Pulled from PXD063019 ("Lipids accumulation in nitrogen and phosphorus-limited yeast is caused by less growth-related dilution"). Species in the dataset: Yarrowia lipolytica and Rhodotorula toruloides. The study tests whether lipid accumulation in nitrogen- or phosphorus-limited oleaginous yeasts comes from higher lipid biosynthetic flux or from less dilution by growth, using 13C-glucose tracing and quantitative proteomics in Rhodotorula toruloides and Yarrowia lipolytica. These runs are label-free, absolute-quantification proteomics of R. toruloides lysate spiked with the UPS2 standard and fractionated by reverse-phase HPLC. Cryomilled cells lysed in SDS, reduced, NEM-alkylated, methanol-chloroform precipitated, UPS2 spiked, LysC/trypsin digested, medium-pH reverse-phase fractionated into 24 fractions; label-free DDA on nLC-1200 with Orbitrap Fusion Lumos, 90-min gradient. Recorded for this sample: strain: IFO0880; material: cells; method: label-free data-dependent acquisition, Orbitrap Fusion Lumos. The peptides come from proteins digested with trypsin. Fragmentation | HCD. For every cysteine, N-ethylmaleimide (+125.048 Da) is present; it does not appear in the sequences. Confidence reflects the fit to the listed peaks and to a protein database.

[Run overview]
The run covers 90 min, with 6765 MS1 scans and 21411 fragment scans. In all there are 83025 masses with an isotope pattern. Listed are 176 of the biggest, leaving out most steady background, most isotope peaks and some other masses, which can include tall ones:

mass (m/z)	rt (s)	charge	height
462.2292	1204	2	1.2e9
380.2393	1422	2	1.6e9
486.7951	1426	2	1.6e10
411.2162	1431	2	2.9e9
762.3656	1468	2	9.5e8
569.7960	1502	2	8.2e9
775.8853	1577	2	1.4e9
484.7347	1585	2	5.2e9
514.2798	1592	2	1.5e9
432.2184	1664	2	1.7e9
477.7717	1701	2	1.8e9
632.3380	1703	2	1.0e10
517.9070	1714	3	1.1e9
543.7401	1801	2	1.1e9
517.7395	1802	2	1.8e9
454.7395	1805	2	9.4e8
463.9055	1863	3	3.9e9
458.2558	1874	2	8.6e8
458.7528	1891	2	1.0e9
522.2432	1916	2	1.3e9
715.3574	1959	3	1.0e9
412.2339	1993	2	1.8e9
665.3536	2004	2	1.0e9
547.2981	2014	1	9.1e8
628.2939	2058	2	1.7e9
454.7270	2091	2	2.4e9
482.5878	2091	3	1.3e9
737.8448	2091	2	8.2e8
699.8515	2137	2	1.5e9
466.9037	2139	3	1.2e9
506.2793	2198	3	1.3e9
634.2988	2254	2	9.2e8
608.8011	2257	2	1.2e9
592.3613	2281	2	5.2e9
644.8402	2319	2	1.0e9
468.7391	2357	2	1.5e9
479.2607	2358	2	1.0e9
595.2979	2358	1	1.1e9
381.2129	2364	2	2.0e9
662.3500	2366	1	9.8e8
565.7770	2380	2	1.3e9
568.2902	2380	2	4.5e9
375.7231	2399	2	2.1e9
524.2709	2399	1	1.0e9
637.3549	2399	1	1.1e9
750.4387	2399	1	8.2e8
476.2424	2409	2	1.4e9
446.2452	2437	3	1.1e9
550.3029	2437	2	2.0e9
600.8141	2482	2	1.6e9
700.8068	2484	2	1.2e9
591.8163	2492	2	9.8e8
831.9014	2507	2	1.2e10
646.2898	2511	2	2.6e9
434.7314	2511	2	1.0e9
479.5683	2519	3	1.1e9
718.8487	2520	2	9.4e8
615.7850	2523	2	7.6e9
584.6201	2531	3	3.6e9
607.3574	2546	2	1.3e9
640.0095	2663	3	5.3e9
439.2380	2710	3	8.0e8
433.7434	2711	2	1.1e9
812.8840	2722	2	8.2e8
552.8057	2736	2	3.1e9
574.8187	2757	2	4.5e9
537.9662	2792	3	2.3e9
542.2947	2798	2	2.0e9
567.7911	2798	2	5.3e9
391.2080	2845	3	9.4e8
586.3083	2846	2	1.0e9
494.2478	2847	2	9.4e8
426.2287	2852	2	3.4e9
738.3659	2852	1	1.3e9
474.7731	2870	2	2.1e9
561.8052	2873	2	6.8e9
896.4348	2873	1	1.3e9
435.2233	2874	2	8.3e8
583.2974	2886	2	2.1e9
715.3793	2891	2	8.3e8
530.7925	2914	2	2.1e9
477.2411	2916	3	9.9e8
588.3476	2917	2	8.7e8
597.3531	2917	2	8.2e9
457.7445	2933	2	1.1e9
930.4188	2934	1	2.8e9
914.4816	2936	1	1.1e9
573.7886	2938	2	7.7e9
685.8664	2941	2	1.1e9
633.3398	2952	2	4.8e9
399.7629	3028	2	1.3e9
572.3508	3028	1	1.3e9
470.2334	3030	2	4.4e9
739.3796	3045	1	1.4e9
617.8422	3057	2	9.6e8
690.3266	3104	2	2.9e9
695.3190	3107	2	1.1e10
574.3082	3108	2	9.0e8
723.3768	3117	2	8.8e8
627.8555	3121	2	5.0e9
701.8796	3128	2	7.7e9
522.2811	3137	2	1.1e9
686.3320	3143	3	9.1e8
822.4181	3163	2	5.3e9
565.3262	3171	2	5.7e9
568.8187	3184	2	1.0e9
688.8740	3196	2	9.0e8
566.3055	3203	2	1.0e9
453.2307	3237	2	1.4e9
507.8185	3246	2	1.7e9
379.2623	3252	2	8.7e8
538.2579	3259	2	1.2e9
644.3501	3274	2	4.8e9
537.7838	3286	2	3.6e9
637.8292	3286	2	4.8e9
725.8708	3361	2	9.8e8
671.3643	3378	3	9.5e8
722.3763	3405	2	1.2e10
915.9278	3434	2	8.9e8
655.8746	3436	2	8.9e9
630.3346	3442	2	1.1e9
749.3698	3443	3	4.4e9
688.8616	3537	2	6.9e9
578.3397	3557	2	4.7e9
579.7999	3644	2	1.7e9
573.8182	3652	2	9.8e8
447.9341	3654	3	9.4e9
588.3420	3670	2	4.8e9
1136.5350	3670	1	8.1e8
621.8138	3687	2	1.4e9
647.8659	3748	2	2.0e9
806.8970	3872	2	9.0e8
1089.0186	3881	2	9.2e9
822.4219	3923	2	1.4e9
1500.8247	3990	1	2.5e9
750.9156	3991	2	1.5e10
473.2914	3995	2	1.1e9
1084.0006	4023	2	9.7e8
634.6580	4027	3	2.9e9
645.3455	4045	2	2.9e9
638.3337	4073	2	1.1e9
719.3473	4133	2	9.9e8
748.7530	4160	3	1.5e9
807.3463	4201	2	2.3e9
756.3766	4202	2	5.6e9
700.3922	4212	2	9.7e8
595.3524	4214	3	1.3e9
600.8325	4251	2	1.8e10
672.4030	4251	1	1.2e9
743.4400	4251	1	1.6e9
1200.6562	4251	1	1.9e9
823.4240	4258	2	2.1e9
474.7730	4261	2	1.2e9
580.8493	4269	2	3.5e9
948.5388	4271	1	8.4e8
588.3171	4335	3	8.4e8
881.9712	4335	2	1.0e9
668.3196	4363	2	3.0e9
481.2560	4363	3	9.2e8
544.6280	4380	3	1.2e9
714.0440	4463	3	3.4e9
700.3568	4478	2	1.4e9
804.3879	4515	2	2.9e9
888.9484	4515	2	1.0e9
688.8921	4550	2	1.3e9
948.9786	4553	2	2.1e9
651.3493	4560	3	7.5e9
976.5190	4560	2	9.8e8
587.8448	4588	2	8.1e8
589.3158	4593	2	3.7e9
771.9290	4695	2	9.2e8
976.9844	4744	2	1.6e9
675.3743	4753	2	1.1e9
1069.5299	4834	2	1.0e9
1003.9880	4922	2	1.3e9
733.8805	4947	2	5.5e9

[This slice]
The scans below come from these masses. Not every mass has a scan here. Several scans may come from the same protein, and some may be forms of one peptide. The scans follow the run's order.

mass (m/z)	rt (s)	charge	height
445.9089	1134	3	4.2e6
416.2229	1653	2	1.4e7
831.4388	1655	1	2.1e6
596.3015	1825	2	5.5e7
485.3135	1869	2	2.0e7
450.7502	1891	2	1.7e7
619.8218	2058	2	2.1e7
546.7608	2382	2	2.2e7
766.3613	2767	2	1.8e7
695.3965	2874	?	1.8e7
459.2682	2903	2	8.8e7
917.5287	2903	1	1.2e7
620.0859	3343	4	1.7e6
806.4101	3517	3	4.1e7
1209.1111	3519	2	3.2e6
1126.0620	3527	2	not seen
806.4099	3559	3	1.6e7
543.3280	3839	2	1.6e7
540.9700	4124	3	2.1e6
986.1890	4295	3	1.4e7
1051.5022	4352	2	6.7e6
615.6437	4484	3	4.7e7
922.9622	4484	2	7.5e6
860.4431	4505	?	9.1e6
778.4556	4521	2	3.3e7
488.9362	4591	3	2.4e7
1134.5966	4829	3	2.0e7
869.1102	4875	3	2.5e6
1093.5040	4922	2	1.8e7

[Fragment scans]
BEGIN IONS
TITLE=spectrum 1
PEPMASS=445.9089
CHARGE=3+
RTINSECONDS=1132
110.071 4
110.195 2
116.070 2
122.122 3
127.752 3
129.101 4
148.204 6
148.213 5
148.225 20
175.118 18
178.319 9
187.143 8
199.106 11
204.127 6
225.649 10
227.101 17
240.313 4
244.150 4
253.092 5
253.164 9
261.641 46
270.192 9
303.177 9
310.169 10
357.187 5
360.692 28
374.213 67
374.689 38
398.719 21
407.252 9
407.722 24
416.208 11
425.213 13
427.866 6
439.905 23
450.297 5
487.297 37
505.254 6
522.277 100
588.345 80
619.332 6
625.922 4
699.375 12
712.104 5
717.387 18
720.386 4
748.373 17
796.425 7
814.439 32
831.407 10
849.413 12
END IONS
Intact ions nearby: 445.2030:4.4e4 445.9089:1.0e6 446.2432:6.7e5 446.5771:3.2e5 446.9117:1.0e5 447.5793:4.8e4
Marked peaks:
- y1 +R, 175.118
- y2 +Q, 303.177
- y3 +A, 374.213
- y4 +I, 487.297
- y4(2+), 244.150
- y5 +T, 588.345
- y6 +E, 717.387
- y7 +P, 814.439
- y7(2+), 407.722
- b2 +LR, 270.192
- b3 +H, 407.252
- b3(2+), 204.127
- b4 +D, 522.277
- b4(2+), 261.641
- b5 +P, 619.332
- b5(2+), 310.169
- b6 +E, 748.373
- b6(2+), 374.689
- b7 +T, 849.413
- b7(2+), 425.213
- y3-17, 357.187
- y6-18, 699.375
- y7-18, 796.425
- y7-18(2+), 398.719
- b2-17, 253.164
- b4-17, 505.254
- b7-18, 831.407
- b7-18(2+), 416.208
- prec-18(3+), 439.905
- internal PE-28, 199.106
- internal PE, 227.101
- internal HD, 253.092
- Imm-H, 110.071
Peptide: LRHDPETIAQR
Probability correct: 0.99

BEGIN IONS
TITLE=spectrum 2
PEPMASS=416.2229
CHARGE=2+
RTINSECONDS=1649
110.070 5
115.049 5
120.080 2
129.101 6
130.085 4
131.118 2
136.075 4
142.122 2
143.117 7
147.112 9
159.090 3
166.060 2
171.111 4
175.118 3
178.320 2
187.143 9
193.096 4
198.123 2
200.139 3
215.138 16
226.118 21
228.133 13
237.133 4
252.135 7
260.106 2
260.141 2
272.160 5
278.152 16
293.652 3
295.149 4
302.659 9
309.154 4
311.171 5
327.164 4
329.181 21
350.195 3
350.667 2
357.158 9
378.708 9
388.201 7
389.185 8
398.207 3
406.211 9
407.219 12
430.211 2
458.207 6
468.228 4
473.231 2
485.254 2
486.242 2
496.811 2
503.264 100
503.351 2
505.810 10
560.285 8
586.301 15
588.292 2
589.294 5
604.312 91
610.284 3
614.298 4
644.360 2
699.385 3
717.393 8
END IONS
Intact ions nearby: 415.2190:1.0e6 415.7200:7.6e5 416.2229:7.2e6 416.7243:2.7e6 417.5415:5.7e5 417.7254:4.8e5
Marked peaks:
- y1 +K, 147.112
- y2 +M, 278.152
- y3 +Q, 406.211
- y4 +P, 503.264
- y4(2+), 252.135
- y5 +T, 604.312
- y5(2+), 302.659
- y6 +I, 717.393
- b2 +GG, 115.049
- b3 +I, 228.133
- b4 +T, 329.181
- y1-18, 129.101
- y1-17, 130.085
- y2-18, 260.141
- y3-18, 388.201
- y3-17, 389.185
- y4-18, 485.254
- y4-17, 486.242
- y5-18, 586.301
- y5-18(2+), 293.652
- y6-18, 699.385
- y6-18(2+), 350.195
- y7-18(2+), 378.708
- b4-18, 311.171
- a3, 200.139
- prec-18(2+), 407.219
- internal GI-28, 143.117
- internal GI, 171.111
- internal IT-28, 187.143
- internal PQ-28, 198.123
- internal IT, 215.138
- internal PQ, 226.118
- internal QM, 260.106
- internal GIT, 272.160
- internal TPQ-18, 309.154
- internal TPQ, 327.164
- internal PQM, 357.158
- internal TPQM, 458.207
Peptide: GGITPQMK
Probability correct: 0.99

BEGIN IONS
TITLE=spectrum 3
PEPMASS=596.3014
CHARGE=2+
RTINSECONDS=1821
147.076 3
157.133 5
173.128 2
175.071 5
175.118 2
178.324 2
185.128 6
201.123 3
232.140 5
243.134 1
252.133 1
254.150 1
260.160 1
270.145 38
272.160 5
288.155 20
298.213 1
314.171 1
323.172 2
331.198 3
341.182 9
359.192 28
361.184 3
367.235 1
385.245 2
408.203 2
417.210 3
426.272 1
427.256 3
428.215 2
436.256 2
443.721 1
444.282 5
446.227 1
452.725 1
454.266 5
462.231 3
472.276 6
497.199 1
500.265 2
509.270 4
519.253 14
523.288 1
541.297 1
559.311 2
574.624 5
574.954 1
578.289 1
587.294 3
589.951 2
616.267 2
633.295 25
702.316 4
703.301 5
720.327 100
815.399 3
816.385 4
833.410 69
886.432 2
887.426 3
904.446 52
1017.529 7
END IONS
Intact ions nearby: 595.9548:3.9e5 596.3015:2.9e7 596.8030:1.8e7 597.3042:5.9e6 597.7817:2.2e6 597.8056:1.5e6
Marked peaks:
- y1 +R, 175.118
- y2 +G, 232.140
- y3 +E, 361.184
- y4 +T, 462.231
- y5 +G, 519.253
- y6 +N, 633.295
- y7 +S, 720.327
- y8 +L, 833.410
- y8(2+), 417.210
- y9 +A, 904.446
- y9(2+), 452.725
- y10 +L, 1017.529
- y10(2+), 509.270
- b2 +SS, 175.071
- b3 +L, 288.155
- b4 +A, 359.192
- b5 +L, 472.276
- b6 +S, 559.311
- y6-17, 616.267
- y7-18, 702.316
- y7-17, 703.301
- y8-18, 815.399
- y8-17, 816.385
- y8-18(2+), 408.203
- y9-18, 886.432
- y9-17, 887.426
- y9-18(2+), 443.721
- y10-18(2+), 500.265
- b3-18, 270.145
- b4-18, 341.182
- b5-18, 454.266
- b6-18, 541.297
- a2, 147.076
- a3, 260.160
- a4, 331.198
- a5, 444.282
- prec-18(2+), 587.294
- internal LA-28, 157.133
- internal SL-28, 173.128
- internal LA, 185.128
- internal SL, 201.123
- internal SLA-18, 254.150
- internal SLA, 272.160
- internal LAL, 298.213
- internal SLAL, 385.245
Peptide: SSLALSNGTEGR
Probability correct: 0.99

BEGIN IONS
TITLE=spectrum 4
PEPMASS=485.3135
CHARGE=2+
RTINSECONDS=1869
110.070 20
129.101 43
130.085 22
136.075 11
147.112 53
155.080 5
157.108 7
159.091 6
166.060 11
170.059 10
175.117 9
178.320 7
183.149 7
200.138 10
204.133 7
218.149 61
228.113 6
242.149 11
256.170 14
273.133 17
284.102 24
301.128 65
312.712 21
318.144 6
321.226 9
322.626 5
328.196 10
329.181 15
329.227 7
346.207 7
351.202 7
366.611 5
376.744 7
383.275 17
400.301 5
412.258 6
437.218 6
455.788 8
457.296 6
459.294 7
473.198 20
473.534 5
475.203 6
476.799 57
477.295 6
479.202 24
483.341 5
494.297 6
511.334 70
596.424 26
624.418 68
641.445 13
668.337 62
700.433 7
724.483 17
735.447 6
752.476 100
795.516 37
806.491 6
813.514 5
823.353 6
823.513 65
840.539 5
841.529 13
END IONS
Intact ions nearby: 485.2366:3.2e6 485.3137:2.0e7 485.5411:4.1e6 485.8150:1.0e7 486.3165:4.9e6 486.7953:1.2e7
Marked peaks:
- y1 +K, 147.112
- y2 +A, 218.149
- y3 +Q, 346.207
- y4 +L, 459.294
- y6 +LQ, 700.433
- y7 +I, 813.514
- b3 +RIL, 383.275
- b4 +Q, 511.334
- b4(2+), 256.170
- b5 +L, 624.418
- b5(2+), 312.712
- b6 +Q, 752.476
- b6(2+), 376.744
- b7 +A, 823.513
- b7(2+), 412.258
- y1-18, 129.101
- y1-17, 130.085
- y2-18, 200.138
- y3-18, 328.196
- y3-17, 329.181
- b6-17, 735.447
- b7-17, 806.491
- a4, 483.341
- a5, 596.424
- a6, 724.483
- a7, 795.516
- prec-17(2+), 476.799
- internal LQ, 242.149
Peptide: RILQLQAK
Probability correct: 0.99

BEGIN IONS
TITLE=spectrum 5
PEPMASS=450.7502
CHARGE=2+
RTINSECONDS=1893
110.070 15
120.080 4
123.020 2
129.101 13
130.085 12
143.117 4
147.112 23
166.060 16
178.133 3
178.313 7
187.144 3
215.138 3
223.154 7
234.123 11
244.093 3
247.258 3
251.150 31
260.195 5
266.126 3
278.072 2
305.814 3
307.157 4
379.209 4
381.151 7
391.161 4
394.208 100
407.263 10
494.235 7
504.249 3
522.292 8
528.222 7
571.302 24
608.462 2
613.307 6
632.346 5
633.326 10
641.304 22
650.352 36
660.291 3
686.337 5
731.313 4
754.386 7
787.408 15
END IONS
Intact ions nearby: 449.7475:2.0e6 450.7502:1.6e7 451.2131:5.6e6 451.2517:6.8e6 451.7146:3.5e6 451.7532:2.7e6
Marked peaks:
- y1 +K, 147.112
- y2 +L, 260.195
- y3 +F, 407.263
- y4 +D, 522.292
- y5 +Q, 650.352
- y6 +H, 787.408
- y6(2+), 394.208
- b2 +IH, 251.150
- b3 +Q, 379.209
- b4 +D, 494.235
- b5 +F, 641.304
- b6 +L, 754.386
- y1-18, 129.101
- y1-17, 130.085
- y5-17, 633.326
- a2, 223.154
- a5, 613.307
- internal QD, 244.093
- internal HQ, 266.126
- internal HQD, 381.151
- internal QDF, 391.161
- internal HQDF, 528.222
- Imm-H, 110.070
- Imm-F, 120.080
Peptide: IHQDFLK
Probability correct: 0.99

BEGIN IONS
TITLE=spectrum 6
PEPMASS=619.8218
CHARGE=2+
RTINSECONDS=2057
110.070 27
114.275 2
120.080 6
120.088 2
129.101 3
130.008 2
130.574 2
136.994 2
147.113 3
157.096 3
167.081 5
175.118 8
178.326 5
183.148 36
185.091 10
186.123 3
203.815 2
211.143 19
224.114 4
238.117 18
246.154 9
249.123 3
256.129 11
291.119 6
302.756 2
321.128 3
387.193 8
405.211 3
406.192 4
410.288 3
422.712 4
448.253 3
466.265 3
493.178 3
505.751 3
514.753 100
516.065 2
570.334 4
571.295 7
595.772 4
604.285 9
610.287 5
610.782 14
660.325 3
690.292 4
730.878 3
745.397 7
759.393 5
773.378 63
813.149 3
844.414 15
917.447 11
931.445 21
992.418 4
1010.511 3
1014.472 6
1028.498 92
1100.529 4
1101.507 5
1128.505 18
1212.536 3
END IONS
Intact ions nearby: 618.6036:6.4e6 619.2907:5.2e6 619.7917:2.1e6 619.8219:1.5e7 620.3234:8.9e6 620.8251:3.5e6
Marked peaks:
- y1 +R, 175.118
- y3 +TE, 405.211
- y7, 773.378
- y7(2+), 387.193
- y8 +A, 844.414
- y8(2+), 422.712
- y9 +S, 931.445
- y10 +P, 1028.498
- y10(2+), 514.753
- y11(2+) +L, 571.295
- b2 +PL, 211.143
- b5 +PSA, 466.265
- y10-18(2+), 505.751
- b5-18, 448.253
- a2, 183.148
- internal PS-28, 157.096
- internal PS-18, 167.081
- internal PS, 185.091
- internal PSA-18, 238.117
- internal PSA, 256.129
Peptide: PLPSAPAAETER
Probability correct: 0.99

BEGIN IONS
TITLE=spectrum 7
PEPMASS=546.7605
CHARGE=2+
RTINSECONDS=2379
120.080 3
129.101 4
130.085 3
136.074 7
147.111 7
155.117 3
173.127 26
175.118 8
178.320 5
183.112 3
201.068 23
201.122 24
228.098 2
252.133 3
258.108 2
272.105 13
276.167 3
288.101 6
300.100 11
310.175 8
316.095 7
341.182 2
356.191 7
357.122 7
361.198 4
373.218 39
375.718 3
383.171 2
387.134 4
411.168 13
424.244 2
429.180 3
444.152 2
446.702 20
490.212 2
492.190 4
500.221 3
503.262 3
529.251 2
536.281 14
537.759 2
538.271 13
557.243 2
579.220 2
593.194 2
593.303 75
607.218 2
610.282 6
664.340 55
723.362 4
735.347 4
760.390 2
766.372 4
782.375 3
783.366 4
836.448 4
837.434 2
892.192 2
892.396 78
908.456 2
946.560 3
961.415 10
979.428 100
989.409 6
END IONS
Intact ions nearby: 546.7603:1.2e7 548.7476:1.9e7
Marked peaks:
- y1 +R, 175.118
- y2 +T, 276.167
- y3 +P, 373.218
- y4 +Y, 536.281
- y5 +G, 593.303
- y6 +A, 664.340
- y7 +C, 892.396
- y7(2+), 446.702
- y8 +S, 979.428
- b2 +IS, 201.122
- b3 +C, 429.180
- b4 +A, 500.221
- b5 +G, 557.243
- y3-17, 356.191
- y8-18, 961.415
- b2-18, 183.112
- b3-18, 411.168
- a2, 173.127
- prec-18(2+), 537.759
- internal CA-28, 272.105
- internal SC-28, 288.101
- internal CA, 300.100
- internal SC, 316.095
- internal CAG, 357.122
- internal SCA, 387.134
- internal SCAG, 444.152
- Imm-Y, 136.074
Peptide: ISCAGYPTR
Probability correct: 0.99

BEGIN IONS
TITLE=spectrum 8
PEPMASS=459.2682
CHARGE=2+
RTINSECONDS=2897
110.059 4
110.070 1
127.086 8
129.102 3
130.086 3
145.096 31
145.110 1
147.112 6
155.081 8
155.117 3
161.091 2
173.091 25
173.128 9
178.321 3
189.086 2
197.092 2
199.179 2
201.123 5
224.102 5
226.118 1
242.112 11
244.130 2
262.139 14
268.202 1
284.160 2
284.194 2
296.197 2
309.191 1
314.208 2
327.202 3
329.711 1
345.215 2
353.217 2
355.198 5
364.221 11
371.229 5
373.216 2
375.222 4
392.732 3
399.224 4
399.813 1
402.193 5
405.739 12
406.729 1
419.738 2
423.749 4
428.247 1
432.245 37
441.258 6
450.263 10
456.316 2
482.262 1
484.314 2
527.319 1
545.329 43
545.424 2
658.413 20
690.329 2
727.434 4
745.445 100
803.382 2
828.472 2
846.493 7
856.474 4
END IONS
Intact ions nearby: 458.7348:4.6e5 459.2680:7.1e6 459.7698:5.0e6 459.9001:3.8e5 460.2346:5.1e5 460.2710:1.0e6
Marked peaks:
- y1 +K, 147.112
- y2 +D, 262.139
- y3 +I, 375.222
- y4 +G, 432.245
- y5 +L, 545.329
- y6 +L, 658.413
- y6(2+), 329.711
- y7 +S, 745.445
- y8 +T, 846.493
- y8(2+), 423.749
- b2 +AT, 173.091
- y1-18, 129.102
- y1-17, 130.086
- y2-18, 244.130
- y5-18, 527.319
- y7-18, 727.434
- y7-18(2+), 364.221
- b2-18, 155.081
- b3-18, 242.112
- b4-18, 355.198
- a2, 145.096
- prec-18(2+), 450.263
- internal TS-28, 161.091
- internal SL-28, 173.128
- internal TS, 189.086
- internal SL, 201.123
- internal LLG, 284.194
- internal SLL-18, 296.197
- internal SLL, 314.208
- internal SLLG, 371.229
- internal LGID, 399.224
Peptide: ATSLLGIDK
Probability correct: 0.99

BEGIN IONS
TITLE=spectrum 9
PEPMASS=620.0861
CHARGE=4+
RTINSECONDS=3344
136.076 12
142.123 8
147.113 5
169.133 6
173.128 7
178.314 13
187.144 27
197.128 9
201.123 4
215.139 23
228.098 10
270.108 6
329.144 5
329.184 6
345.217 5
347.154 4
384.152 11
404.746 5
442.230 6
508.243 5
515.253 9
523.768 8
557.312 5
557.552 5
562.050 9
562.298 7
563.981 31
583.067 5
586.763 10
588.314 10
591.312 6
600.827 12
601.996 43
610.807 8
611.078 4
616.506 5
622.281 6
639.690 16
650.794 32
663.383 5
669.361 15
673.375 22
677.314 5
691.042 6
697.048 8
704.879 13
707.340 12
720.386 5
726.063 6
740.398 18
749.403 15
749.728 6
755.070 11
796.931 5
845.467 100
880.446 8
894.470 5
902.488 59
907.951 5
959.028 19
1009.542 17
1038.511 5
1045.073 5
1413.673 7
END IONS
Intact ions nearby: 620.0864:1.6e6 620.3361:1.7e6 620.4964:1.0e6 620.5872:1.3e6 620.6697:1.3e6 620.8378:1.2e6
Marked peaks:
- y7(2+), 404.746
- y10(2+) +YAA, 557.312
- y11(2+) +S, 600.827
- y12(2+) +H, 669.361
- y13(2+) +A, 704.879
- y14(2+) +A, 740.398
- y15(2+) +L, 796.931
- y16(2+) +P, 845.467
- y16(3+), 563.981
- y17(2+) +N, 902.488
- y17(3+), 601.996
- y18(2+) +L, 959.028
- y18(3+), 639.690
- y19(2+) +T, 1009.542
- y19(3+), 673.375
- y20(2+) +A, 1045.073
- y20(3+), 697.048
- y21(3+) +S, 726.063
- y22(3+) +S, 755.070
- b2 +LT, 215.139
- b2-18, 197.128
- b5-18, 442.230
- a2, 187.144
- internal TLN, 329.184
- Imm-Y, 136.076
Peptide: LTSSATLNPLAAHSYAAPSVPRPR
Probability correct: 0.99

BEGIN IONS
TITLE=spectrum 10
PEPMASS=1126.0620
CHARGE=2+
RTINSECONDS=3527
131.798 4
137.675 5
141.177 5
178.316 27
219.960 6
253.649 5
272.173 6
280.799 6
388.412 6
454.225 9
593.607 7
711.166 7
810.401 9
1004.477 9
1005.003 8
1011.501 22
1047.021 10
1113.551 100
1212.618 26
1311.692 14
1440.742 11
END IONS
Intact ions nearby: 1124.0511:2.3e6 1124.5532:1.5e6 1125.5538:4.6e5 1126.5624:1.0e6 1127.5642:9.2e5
Marked peaks:
- y2 +PR, 272.173
- y10, 1113.551
- y11 +V, 1212.618
- y12 +V, 1311.692
- y13 +E, 1440.742
- y18(2+), 1011.501
- y19(2+) +A, 1047.021
- internal PLNE, 454.225
Peptide: SAAPLNEQEVVPLQDETSAPR
Probability correct: 0.90

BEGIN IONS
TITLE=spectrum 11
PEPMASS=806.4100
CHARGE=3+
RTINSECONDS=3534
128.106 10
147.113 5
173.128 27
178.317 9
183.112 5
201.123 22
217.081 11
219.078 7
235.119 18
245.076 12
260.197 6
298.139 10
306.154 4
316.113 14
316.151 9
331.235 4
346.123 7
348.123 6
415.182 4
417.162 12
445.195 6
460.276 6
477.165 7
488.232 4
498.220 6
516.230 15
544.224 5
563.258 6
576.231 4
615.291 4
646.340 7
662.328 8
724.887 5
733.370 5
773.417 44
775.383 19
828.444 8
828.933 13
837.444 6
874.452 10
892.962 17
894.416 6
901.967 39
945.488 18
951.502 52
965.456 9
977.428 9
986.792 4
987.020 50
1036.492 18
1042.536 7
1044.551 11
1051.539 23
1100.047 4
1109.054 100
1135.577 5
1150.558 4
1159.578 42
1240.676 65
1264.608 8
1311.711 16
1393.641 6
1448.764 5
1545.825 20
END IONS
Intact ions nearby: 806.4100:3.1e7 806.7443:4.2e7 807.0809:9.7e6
Marked peaks:
- y1 +K, 147.113
- y2 +L, 260.197
- y3 +A, 331.235
- y4 +E, 460.276
- y6 +AD, 646.340
- y7 +E, 775.383
- y8 +V, 874.452
- y9 +A, 945.488
- y10 +V, 1044.551
- y12 +PV, 1240.676
- y13 +A, 1311.711
- y14 +H, 1448.764
- y14(2+), 724.887
- y15 +P, 1545.825
- y15(2+), 773.417
- y16(2+) +Q, 837.444
- y17(2+) +E, 901.967
- y18(2+) +V, 951.502
- y19(2+) +A, 987.020
- y20(2+) +E, 1051.539
- y21(2+) +D, 1109.054
- y22(2+) +T, 1159.578
- b2 +VT, 201.123
- b3 +D, 316.151
- b4 +E, 445.195
- b5 +A, 516.230
- y16-18(2+), 828.444
- y16-17(2+), 828.933
- y17-18(2+), 892.962
- y20-18(2+), 1042.536
- y21-18(2+), 1100.047
- b2-18, 183.112
- b3-18, 298.139
- b5-18, 498.220
- a2, 173.128
- a5, 488.232
- internal TD, 217.081
- internal PH, 235.119
- internal DE, 245.076
- internal PHA, 306.154
- internal DEA, 316.113
- internal TDE, 346.123
- internal DEAV, 415.182
- internal TDEA, 417.162
Peptide: VTDEAVEQPHAPVVAVEADEALK
Probability correct: 0.99

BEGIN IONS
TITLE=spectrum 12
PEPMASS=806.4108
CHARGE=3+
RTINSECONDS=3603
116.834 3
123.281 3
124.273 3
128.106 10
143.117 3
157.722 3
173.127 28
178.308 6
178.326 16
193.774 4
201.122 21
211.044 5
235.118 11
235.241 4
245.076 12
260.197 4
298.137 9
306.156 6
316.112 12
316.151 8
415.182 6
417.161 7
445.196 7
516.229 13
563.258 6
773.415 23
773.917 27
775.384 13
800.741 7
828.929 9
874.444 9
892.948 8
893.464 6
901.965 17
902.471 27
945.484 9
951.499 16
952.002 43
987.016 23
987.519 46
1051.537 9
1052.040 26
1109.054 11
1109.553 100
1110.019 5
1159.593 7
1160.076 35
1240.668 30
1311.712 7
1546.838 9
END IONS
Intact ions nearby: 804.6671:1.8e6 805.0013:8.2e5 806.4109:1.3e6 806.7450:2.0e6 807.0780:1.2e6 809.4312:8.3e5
The same precursor as scan 11. Recurring here: scan 11's y13, y15(2+), y17(2+), y18(2+), y19(2+), y20(2+), y21(2+) and y22(2+).
Marked peaks:
- y2 +LK, 260.197
- y7, 775.384
- y8 +V, 874.444
- y9 +A, 945.484
- y12 +PVV, 1240.668
- y13 +A, 1311.712
- y15(2+) +PH, 773.415
- y17(2+) +EQ, 901.965
- y18(2+) +V, 951.499
- y19(2+) +A, 987.016
- y20(2+) +E, 1051.537
- y21(2+) +D, 1109.054
- y22(2+) +T, 1159.593
- b2 +VT, 201.122
- b3 +D, 316.151
- b4 +E, 445.196
- b5 +A, 516.229
- y16-17(2+), 828.929
- y17-18(2+), 892.948
- y17-17(2+), 893.464
- b3-18, 298.137
- a2, 173.127
- prec-17(3+), 800.741
- internal PH, 235.118
- internal DE, 245.076
- internal PHA, 306.156
- internal DEA, 316.112
- internal DEAV, 415.182
- internal TDEA, 417.161
- y15(2+) M+1, 773.917
- y17(2+) M+1, 902.471
- y19(2+) M+1, 987.519
Peptide: VTDEAVEQPHAPVVAVEADEALK
Probability correct: 0.99

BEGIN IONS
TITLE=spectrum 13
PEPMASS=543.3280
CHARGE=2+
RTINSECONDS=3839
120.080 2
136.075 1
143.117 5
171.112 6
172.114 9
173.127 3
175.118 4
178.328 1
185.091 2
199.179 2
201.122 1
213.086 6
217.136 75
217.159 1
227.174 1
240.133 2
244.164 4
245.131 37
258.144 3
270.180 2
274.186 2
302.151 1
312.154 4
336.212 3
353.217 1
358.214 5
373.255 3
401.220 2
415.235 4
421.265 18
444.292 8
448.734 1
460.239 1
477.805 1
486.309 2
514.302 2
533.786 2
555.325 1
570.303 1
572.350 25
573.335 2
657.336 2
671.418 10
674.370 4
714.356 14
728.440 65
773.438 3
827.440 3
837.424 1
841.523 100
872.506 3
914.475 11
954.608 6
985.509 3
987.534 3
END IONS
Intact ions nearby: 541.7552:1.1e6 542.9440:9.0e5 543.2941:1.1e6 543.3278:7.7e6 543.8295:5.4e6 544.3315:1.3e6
Marked peaks:
- y1 +R, 175.118
- y2 +V, 274.186
- y3 +V, 373.255
- y4 +A, 444.292
- y5 +Q, 572.350
- y6 +V, 671.418
- y6(2+), 336.212
- y7 +G, 728.440
- y8 +L, 841.523
- y8(2+), 421.265
- y9 +I, 954.608
- y9(2+), 477.805
- b2 +MI, 245.131
- b3 +L, 358.214
- b4 +G, 415.235
- b5 +V, 514.302
- y5-17, 555.325
- a2, 217.136
- a5, 486.309
- internal LG-28, 143.117
- internal LG, 171.112
- internal IL-28, 199.179
- internal IL, 227.174
- internal LGV, 270.180
Peptide: MILGVQAVVR
Probability correct: 0.99

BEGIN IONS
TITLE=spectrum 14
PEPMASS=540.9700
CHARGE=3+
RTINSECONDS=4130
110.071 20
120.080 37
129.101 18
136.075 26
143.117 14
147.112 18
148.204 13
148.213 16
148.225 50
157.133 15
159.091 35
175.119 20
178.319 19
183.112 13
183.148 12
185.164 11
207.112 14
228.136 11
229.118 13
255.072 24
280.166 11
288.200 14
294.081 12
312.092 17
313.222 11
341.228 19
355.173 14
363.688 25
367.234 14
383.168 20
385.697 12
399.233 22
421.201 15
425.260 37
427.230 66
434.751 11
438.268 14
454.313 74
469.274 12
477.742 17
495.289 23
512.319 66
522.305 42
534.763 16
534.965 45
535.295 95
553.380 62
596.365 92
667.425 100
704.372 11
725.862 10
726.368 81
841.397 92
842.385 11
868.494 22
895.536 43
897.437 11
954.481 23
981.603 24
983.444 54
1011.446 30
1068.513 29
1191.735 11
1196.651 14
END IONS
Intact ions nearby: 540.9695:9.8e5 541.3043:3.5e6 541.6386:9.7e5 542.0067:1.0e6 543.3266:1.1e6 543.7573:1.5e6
Marked peaks:
- y1 +R, 175.119
- y2 +L, 288.200
- y3 +H, 425.260
- y5 +WD, 726.368
- y5(2+), 363.688
- y6 +D, 841.397
- y6(2+), 421.201
- y7 +L, 954.481
- y7(2+), 477.742
- y8 +N, 1068.513
- y8(2+), 534.763
- b3 +RIA, 341.228
- b4 +L, 454.313
- b5 +V, 553.380
- b6 +N, 667.425
- b8 +LD, 895.536
- b10 +WD, 1196.651
- y5-17(2+), 355.173
- prec-18(3+), 534.965
- prec-17(3+), 535.295
- internal NL, 228.136
- internal LD, 229.118
- Imm-H, 110.071
- Imm-W, 159.091
Peptide: RIALVNLDWDHLR
Probability correct: 0.99

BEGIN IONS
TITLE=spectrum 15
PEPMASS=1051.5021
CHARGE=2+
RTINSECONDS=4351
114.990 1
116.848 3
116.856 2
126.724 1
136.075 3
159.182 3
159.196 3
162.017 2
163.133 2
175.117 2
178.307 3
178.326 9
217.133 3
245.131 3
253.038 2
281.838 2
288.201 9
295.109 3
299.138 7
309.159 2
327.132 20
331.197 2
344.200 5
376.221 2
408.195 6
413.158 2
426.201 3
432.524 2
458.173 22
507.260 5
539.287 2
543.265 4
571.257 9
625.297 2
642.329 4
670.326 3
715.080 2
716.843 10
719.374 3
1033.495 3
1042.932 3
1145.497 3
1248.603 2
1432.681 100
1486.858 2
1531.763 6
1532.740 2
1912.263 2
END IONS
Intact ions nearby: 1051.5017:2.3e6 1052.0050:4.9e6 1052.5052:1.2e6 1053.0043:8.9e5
Marked peaks:
- y1 +R, 175.117
- y2 +L, 288.201
- y6, 719.374
- y8 +WQ, 1033.495
- y10 +SQ, 1248.603
- y12 +PS, 1432.681
- y12(2+), 716.843
- y13 +V, 1531.763
- b2 +YY, 327.132
- b3 +M, 458.173
- b4 +L, 571.257
- b5 +V, 670.326
- a2, 299.138
- a4, 543.265
- a5, 642.329
- internal ML, 245.131
- internal YM, 295.109
- internal MLV, 344.200
- internal YML, 408.195
- internal YMLV, 507.260
- Imm-Y, 136.075
Peptide: YYMLVPSSQWQQTSDLR
Probability correct: 0.99

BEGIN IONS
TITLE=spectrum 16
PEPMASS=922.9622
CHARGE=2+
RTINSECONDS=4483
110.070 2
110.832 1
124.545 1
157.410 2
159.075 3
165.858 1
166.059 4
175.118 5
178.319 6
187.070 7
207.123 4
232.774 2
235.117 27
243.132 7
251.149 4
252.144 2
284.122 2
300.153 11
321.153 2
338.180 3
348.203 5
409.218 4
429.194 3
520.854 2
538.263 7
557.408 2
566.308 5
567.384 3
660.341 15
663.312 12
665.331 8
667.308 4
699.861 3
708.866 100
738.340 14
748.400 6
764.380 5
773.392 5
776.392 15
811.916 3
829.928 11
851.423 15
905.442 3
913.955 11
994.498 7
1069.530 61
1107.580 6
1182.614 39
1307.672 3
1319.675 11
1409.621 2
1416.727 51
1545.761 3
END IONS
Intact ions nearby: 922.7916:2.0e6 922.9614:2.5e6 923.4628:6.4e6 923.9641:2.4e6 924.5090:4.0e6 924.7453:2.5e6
Marked peaks:
- y1 +R, 175.118
- y2 +Y, 338.180
- y3 +A, 409.218
- y4 +E, 538.263
- y5 +E, 667.308
- y6 +A, 738.340
- y7 +I, 851.423
- y9 +FA, 1069.530
- y10 +L, 1182.614
- y11 +H, 1319.675
- y11(2+), 660.341
- y12 +P, 1416.727
- y12(2+), 708.866
- y13 +E, 1545.761
- y13(2+), 773.392
- y14(2+) +L, 829.928
- b2 +GE, 187.070
- b3 +L, 300.153
- b4 +E, 429.194
- b6 +PH, 663.312
- b7 +L, 776.392
- b9 +FA, 994.498
- b10 +I, 1107.580
- b12 +AE, 1307.672
- y2-17, 321.153
- y12-18(2+), 699.861
- y13-18(2+), 764.380
- b8-18, 905.442
- a2, 159.075
- a7, 748.400
- prec-18(2+), 913.955
- internal PH-28, 207.123
- internal PH, 235.117
- internal EL, 243.132
- internal HL, 251.149
- internal PHL, 348.203
- internal PHLFA, 566.308
- Imm-H, 110.070
Peptide: GELEPHLFAIAEEAYR
Probability correct: 0.99

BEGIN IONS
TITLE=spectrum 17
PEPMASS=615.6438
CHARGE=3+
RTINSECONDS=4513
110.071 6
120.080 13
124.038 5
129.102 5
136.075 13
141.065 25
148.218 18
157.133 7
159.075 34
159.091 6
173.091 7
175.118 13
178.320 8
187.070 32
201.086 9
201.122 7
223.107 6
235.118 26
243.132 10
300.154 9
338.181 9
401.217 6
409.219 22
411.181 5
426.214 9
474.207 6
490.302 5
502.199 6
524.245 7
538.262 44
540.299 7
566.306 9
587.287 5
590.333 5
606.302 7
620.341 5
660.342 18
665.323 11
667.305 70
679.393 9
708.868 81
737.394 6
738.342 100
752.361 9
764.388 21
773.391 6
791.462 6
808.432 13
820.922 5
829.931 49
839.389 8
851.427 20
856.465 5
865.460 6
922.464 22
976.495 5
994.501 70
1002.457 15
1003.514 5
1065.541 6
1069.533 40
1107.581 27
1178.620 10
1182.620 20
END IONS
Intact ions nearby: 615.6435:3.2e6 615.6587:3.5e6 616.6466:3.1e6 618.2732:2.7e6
Same neutral mass as scan 16, at another charge. Shared peaks include that scan's y6, y7, y9, y10, y11(2+), y12(2+), y13(2+) and y14(2+).
Marked peaks:
- y1 +R, 175.118
- y2 +Y, 338.181
- y3 +A, 409.219
- y4 +E, 538.262
- y5 +E, 667.305
- y6 +A, 738.342
- y7 +I, 851.427
- y7(2+), 426.214
- y8 +A, 922.464
- y9 +F, 1069.533
- y10 +L, 1182.620
- y11(2+) +H, 660.342
- y12(2+) +P, 708.868
- y13(2+) +E, 773.391
- y14(2+) +L, 829.931
- b2 +GE, 187.070
- b3 +L, 300.154
- b9, 994.501
- b10 +I, 1107.581
- b11 +A, 1178.620
- y13-18(2+), 764.388
- y14-18(2+), 820.922
- b9-18, 976.495
- a2, 159.075
- internal AE-28, 173.091
- internal AE, 201.086
- internal PH, 235.118
- internal EL, 243.132
- internal PHLFA, 566.306
- internal PHLFAI, 679.393
- Imm-H, 110.071
- Imm-F, 120.080
- Imm-Y, 136.075
Peptide: GELEPHLFAIAEEAYR
Probability correct: 0.99

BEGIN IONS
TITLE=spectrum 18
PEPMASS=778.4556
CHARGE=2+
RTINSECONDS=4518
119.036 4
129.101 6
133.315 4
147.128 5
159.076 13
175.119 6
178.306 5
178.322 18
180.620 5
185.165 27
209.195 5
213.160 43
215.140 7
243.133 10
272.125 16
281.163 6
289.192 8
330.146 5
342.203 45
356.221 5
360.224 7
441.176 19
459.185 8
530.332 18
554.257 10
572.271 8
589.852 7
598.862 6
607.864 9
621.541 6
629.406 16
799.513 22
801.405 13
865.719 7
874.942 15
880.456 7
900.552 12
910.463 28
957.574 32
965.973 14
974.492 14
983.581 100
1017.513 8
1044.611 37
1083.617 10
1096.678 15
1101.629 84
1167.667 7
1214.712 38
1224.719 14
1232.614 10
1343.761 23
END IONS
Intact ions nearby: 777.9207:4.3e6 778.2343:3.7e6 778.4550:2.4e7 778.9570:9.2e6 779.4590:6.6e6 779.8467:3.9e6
Marked peaks:
- y3 +AAK, 289.192
- y4 +A, 360.224
- y6 +GL, 530.332
- y7 +V, 629.406
- y9 +GL, 799.513
- y10 +T, 900.552
- y11 +G, 957.574
- y12 +S, 1044.611
- y13 +G, 1101.629
- y14 +L, 1214.712
- y14(2+), 607.864
- y15 +E, 1343.761
- b2 +VL, 213.160
- b3 +E, 342.203
- b12, 1083.617
- y1-18, 129.101
- y14-18(2+), 598.862
- a2, 185.165
- internal GT, 159.076
- internal LE-28, 215.140
- internal LE, 243.133
- internal LEL, 356.221
Peptide: VLELGSGTGLVGLAAAK
Probability correct: 0.99

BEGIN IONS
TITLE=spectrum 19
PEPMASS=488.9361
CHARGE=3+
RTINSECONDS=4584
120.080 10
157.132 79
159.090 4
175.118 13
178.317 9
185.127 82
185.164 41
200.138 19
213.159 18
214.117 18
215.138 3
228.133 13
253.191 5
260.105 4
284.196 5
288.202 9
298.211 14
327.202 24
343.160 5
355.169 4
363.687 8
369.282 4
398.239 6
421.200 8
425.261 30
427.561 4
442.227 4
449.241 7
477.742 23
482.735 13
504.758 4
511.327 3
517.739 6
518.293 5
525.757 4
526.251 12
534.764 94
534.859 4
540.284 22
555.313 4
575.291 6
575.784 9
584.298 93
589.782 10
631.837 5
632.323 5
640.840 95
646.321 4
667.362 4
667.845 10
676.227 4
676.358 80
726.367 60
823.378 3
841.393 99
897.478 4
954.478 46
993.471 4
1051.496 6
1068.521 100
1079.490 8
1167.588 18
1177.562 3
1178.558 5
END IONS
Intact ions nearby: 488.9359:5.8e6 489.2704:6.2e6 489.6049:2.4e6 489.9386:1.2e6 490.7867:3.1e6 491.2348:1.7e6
Relative to scan 14, this peptide measures about 156.10 Da lighter. Shared peaks include scan 14's y5, y5(2+), y6, y6(2+), y7, y7(2+), y8 and y8(2+). Moved by the same mass: that scan's b3 to 185.127 (b2 here), b4 to 298.211 (b3 here), b6 to 511.327 (b5 here).
Marked peaks:
- y1 +R, 175.118
- y2 +L, 288.202
- y3 +H, 425.261
- y4 +D, 540.284
- y5 +W, 726.367
- y5(2+), 363.687
- y6 +D, 841.393
- y6(2+), 421.200
- y7 +L, 954.478
- y7(2+), 477.742
- y8 +N, 1068.521
- y8(2+), 534.764
- y9 +V, 1167.588
- y9(2+), 584.298
- y10(2+) +L, 640.840
- y10(3+), 427.561
- y11(2+) +A, 676.358
- b2 +IA, 185.127
- b3 +L, 298.211
- b5 +VN, 511.327
- y5-17(2+), 355.169
- y6-18, 823.378
- y8-17, 1051.496
- y8-18(2+), 525.757
- y8-17(2+), 526.251
- y9-18(2+), 575.291
- y9-17(2+), 575.784
- y10-18(2+), 631.837
- y10-17(2+), 632.323
- y11-17(2+), 667.845
- a2, 157.132
- internal LV-28, 185.164
- internal NL-28, 200.138
- internal LV, 213.159
- internal VN, 214.117
- internal NL, 228.133
- internal ALV, 284.196
- internal LVN, 327.202
- internal NLD, 343.160
- internal ALVN, 398.239
- internal VNLD, 442.227
- Imm-W, 159.090
Peptide: IALVNLDWDHLR
Probability correct: 0.99

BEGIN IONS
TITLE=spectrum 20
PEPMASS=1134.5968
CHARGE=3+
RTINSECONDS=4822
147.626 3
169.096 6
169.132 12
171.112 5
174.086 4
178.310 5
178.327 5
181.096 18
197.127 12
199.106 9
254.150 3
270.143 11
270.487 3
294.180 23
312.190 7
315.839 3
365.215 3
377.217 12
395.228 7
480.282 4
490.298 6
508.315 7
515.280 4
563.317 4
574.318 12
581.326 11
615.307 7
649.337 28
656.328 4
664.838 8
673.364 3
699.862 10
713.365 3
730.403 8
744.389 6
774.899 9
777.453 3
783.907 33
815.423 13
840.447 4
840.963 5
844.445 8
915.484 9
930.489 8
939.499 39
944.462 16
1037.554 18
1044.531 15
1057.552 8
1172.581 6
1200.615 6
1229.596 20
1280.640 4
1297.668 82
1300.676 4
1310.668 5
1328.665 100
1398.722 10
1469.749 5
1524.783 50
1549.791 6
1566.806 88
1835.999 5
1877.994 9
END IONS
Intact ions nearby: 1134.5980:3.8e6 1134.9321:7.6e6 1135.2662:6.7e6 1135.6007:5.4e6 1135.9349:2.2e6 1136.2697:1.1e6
Marked peaks:
- y5, 574.318
- y7 +GV, 730.403
- y8 +N, 844.445
- y9 +A, 915.484
- y10 +E, 1044.531
- y12 +GV, 1200.615
- y13 +P, 1297.668
- y13(2+), 649.337
- y14 +T, 1398.722
- y14(2+), 699.862
- y15 +A, 1469.749
- y16 +P, 1566.806
- y16(2+), 783.907
- y17(2+) +L, 840.447
- y19 +PT, 1877.994
- y19(2+), 939.499
- y21(2+) +PV, 1037.554
- b5, 515.280
- b8 +SAA, 744.389
- b9 +A, 815.423
- b10 +E, 944.462
- b11 +I, 1057.552
- b12 +D, 1172.581
- b13 +G, 1229.596
- b13(2+), 615.307
- b14 +V, 1328.665
- b14(2+), 664.838
- b15(2+) +P, 713.365
- b16 +V, 1524.783
- y13-17, 1280.640
- y16-17, 1549.791
- y16-18(2+), 774.899
- y19-18(2+), 930.489
- b2-17, 169.096
- b7-17, 656.328
- b14-18, 1310.668
- a14, 1300.676
- internal VP-28, 169.132
- internal PT-28, 171.112
- internal PT-18, 181.096
- internal VP, 197.127
- internal PT, 199.106
- internal GVP, 254.150
- internal PAT, 270.143
- internal PVP, 294.180
- internal PTL, 312.190
- internal PVPT, 395.228
- internal PTLPA, 480.282
- internal PVPTL, 508.315
- internal PTLPAT, 581.326
Peptide: KGESISAAAEIDGVPVPTLPATPGVEANGVGEQIK
Probability correct: 0.99

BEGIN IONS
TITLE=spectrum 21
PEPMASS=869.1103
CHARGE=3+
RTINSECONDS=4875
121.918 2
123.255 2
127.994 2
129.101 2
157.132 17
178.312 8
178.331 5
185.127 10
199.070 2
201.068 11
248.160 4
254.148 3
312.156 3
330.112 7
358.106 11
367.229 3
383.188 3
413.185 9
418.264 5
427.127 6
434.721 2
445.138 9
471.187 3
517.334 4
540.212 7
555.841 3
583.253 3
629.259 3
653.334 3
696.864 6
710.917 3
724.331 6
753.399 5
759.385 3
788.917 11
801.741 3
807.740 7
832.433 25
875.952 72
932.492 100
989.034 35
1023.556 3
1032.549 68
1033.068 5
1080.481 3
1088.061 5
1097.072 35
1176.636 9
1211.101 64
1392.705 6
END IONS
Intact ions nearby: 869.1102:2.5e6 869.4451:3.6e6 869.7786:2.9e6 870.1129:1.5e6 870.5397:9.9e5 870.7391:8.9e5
Marked peaks:
- y2 +TK, 248.160
- y4 +GL, 418.264
- y5 +V, 517.334
- y10, 1176.636
- y12 +SE, 1392.705
- y12(2+), 696.864
- y13(2+) +I, 753.399
- y14(2+) +A, 788.917
- y15(2+) +S, 832.433
- y16(2+) +S, 875.952
- y17(2+) +L, 932.492
- y18(2+) +I, 989.034
- y19(2+) +S, 1032.549
- y20(2+) +E, 1097.072
- y21(2+) +C, 1211.101
- y21(3+), 807.740
- b2 +AL, 185.127
- b3 +C, 413.185
- b5 +ES, 629.259
- y1-18, 129.101
- y20-18(2+), 1088.061
- b6-18, 724.331
- a2, 157.132
- internal CE-28, 330.112
- internal CE, 358.106
- internal CES-18, 427.127
- internal CES, 445.138
- internal LCE, 471.187
Peptide: ALCESILSSAISEPDRYQVGLTK
Probability correct: 0.99

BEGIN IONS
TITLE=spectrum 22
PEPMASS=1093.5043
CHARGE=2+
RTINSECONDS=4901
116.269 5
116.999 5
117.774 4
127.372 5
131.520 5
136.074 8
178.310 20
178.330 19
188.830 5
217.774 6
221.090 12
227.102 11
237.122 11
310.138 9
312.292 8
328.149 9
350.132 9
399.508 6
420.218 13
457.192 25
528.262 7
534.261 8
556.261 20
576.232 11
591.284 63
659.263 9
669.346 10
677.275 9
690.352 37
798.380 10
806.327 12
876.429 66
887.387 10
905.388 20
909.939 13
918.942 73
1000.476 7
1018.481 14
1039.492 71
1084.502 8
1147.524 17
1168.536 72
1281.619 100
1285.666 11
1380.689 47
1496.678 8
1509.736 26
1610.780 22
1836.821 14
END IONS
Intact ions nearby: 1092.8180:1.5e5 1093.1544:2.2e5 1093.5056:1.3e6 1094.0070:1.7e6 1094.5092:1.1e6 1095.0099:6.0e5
Marked peaks:
- y4, 420.218
- y5 +N, 534.261
- y6 +G, 591.284
- y7 +V, 690.352
- y8 +W, 876.429
- y9 +Y, 1039.492
- y10 +E, 1168.536
- y11 +L, 1281.619
- y12 +V, 1380.689
- y13 +E, 1509.736
- y14 +T, 1610.780
- y16(2+) +PE, 918.942
- b2 +YG, 221.090
- b3 +E, 350.132
- b5 +PE, 576.232
- b6 +T, 677.275
- b7 +E, 806.327
- b8 +V, 905.388
- b9 +L, 1018.481
- b10 +E, 1147.524
- y16-18(2+), 909.939
- b6-18, 659.263
- b8-18, 887.387
- prec-18(2+), 1084.502
- internal EP, 227.102
- internal PET-18, 310.138
- internal PET, 328.149
- internal EPET, 457.192
- internal PETEV, 556.261
- internal PETEVL, 669.346
- Imm-Y, 136.074
Peptide: YGEPETEVLEYWVGNGSTR
Probability correct: 0.99

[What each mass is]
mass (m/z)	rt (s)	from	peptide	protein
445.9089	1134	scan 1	LRHDPETIAQR	BY PROTMAP: gi|472586359|gb|EMS23887.1| 3'-5' exonuclease [Rhodosporidium toruloides NP11] gi|647397553|emb|CDR40663.1| RHTO0S05e05996g1_1 [Rhodosporidium toruloides] (A0A0K3CN08)
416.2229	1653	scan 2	GGITPQMK	Myosin 5 (A0A0K3CQS6)
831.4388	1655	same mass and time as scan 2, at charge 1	GGITPQMK	Myosin 5 (A0A0K3CQS6)
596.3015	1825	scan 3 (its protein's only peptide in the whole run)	SSLALSNGTEGR	FAD synthase (A0A0K3CVG3) (rests on one peptide)
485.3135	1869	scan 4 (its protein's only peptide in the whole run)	RILQLQAK	BY PROTMAP: gi|472584167|gb|EMS21773.1| microtubule associated protein [Rhodosporidium toruloides NP11] gi|647394509|emb|CDR35739.1| RHTO0S01e06040g1_1 [Rhodosporidium toruloides] (A0A0K3CIC3) (rests on one peptide)
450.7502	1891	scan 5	IHQDFLK	Myosin 5 (A0A0K3CQS6)
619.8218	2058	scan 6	PLPSAPAAETER	BY PROTMAP: gi|472586359|gb|EMS23887.1| 3'-5' exonuclease [Rhodosporidium toruloides NP11] gi|647397553|emb|CDR40663.1| RHTO0S05e05996g1_1 [Rhodosporidium toruloides] (A0A0K3CN08)
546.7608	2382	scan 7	ISCAGYPTR	Myosin 5 (A0A0K3CQS6)
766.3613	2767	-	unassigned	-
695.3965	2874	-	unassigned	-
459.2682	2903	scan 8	ATSLLGIDK	Myosin 5 (A0A0K3CQS6)
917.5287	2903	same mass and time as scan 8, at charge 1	ATSLLGIDK	Myosin 5 (A0A0K3CQS6)
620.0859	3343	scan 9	LTSSATLNPLAAHSYAAPSVPRPR	WD40-repeat-containing domain protein (A0A2T0ACB2)
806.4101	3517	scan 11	VTDEAVEQPHAPVVAVEADEALK	WD40-repeat-containing domain protein (A0A2T0ACB2)
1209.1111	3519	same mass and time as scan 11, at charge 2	VTDEAVEQPHAPVVAVEADEALK	WD40-repeat-containing domain protein (A0A2T0ACB2)
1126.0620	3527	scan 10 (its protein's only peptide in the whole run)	SAAPLNEQEVVPLQDETSAPR	BY PROTMAP: gi|647398622|emb|CDR42689.1| RHTO0S07e03004g1_1 [Rhodosporidium toruloides] (A0A0K3CGW3) (rests on one peptide)
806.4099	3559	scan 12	VTDEAVEQPHAPVVAVEADEALK	WD40-repeat-containing domain protein (A0A2T0ACB2)
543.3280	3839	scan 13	MILGVQAVVR	Myosin 5 (A0A0K3CQS6)
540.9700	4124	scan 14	RIALVNLDWDHLR	Uncharacterized protein (A0A2T0A882)
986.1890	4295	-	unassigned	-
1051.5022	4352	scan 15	YYMLVPSSQWQQTSDLR	Myosin 5 (A0A0K3CQS6)
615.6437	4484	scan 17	GELEPHLFAIAEEAYR	Myosin 5 (A0A0K3CQS6)
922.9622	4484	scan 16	GELEPHLFAIAEEAYR	Myosin 5 (A0A0K3CQS6)
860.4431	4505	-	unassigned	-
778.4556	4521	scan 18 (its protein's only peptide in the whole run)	VLELGSGTGLVGLAAAK	Putative methyltransferase-domain containing protein (A0A2T0A283) (rests on one peptide)
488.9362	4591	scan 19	IALVNLDWDHLR	Uncharacterized protein (A0A2T0A882)
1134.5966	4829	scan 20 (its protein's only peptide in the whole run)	KGESISAAAEIDGVPVPTLPATPGVEANGVGEQIK	D-lactate dehydratase (A0A0K3CBY2) (rests on one peptide)
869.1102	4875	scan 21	ALCESILSSAISEPDRYQVGLTK	Myosin 5 (A0A0K3CQS6)
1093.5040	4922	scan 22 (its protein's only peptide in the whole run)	YGEPETEVLEYWVGNGSTR	RHTO0S01e14730g1_1 (A0A061AN10) (rests on one peptide)

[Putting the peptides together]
- Scans 1 and 6: 2 peptides of BY PROTMAP: gi|472586359|gb|EMS23887.1| 3'-5' exonuclease [Rhodosporidium toruloides NP11] gi|647397553|emb|CDR40663.1| RHTO0S05e05996g1_1 [Rhodosporidium toruloides] (FGENESH: predicted gene_12.103, A0A0K3CN08). These scans cover residues 343-354 and 547-557 of its 762 residues.
- Scans 2, 5, 7, 8, 13, 15, 16, 17 and 21: 8 peptides of Myosin 5 (FGENESH: predicted gene_17.57, A0A0K3CQS6). These scans cover residues 203-218, 445-453, 791-799, 809-848, 893-902, 1120-1126 and 1814-1821 of its 2058 residues.
- Scans 9, 11 and 12: 2 peptides of WD40-repeat-containing domain protein (AAT19DRAFT_13671, A0A2T0ACB2). These scans cover residues 271-294 and 430-452 of its 1088 residues.
- Scans 14 and 19: 2 peptides of Uncharacterized protein (AAT19DRAFT_14581, A0A2T0A882). These scans cover residues 207-219 of its 886 residues.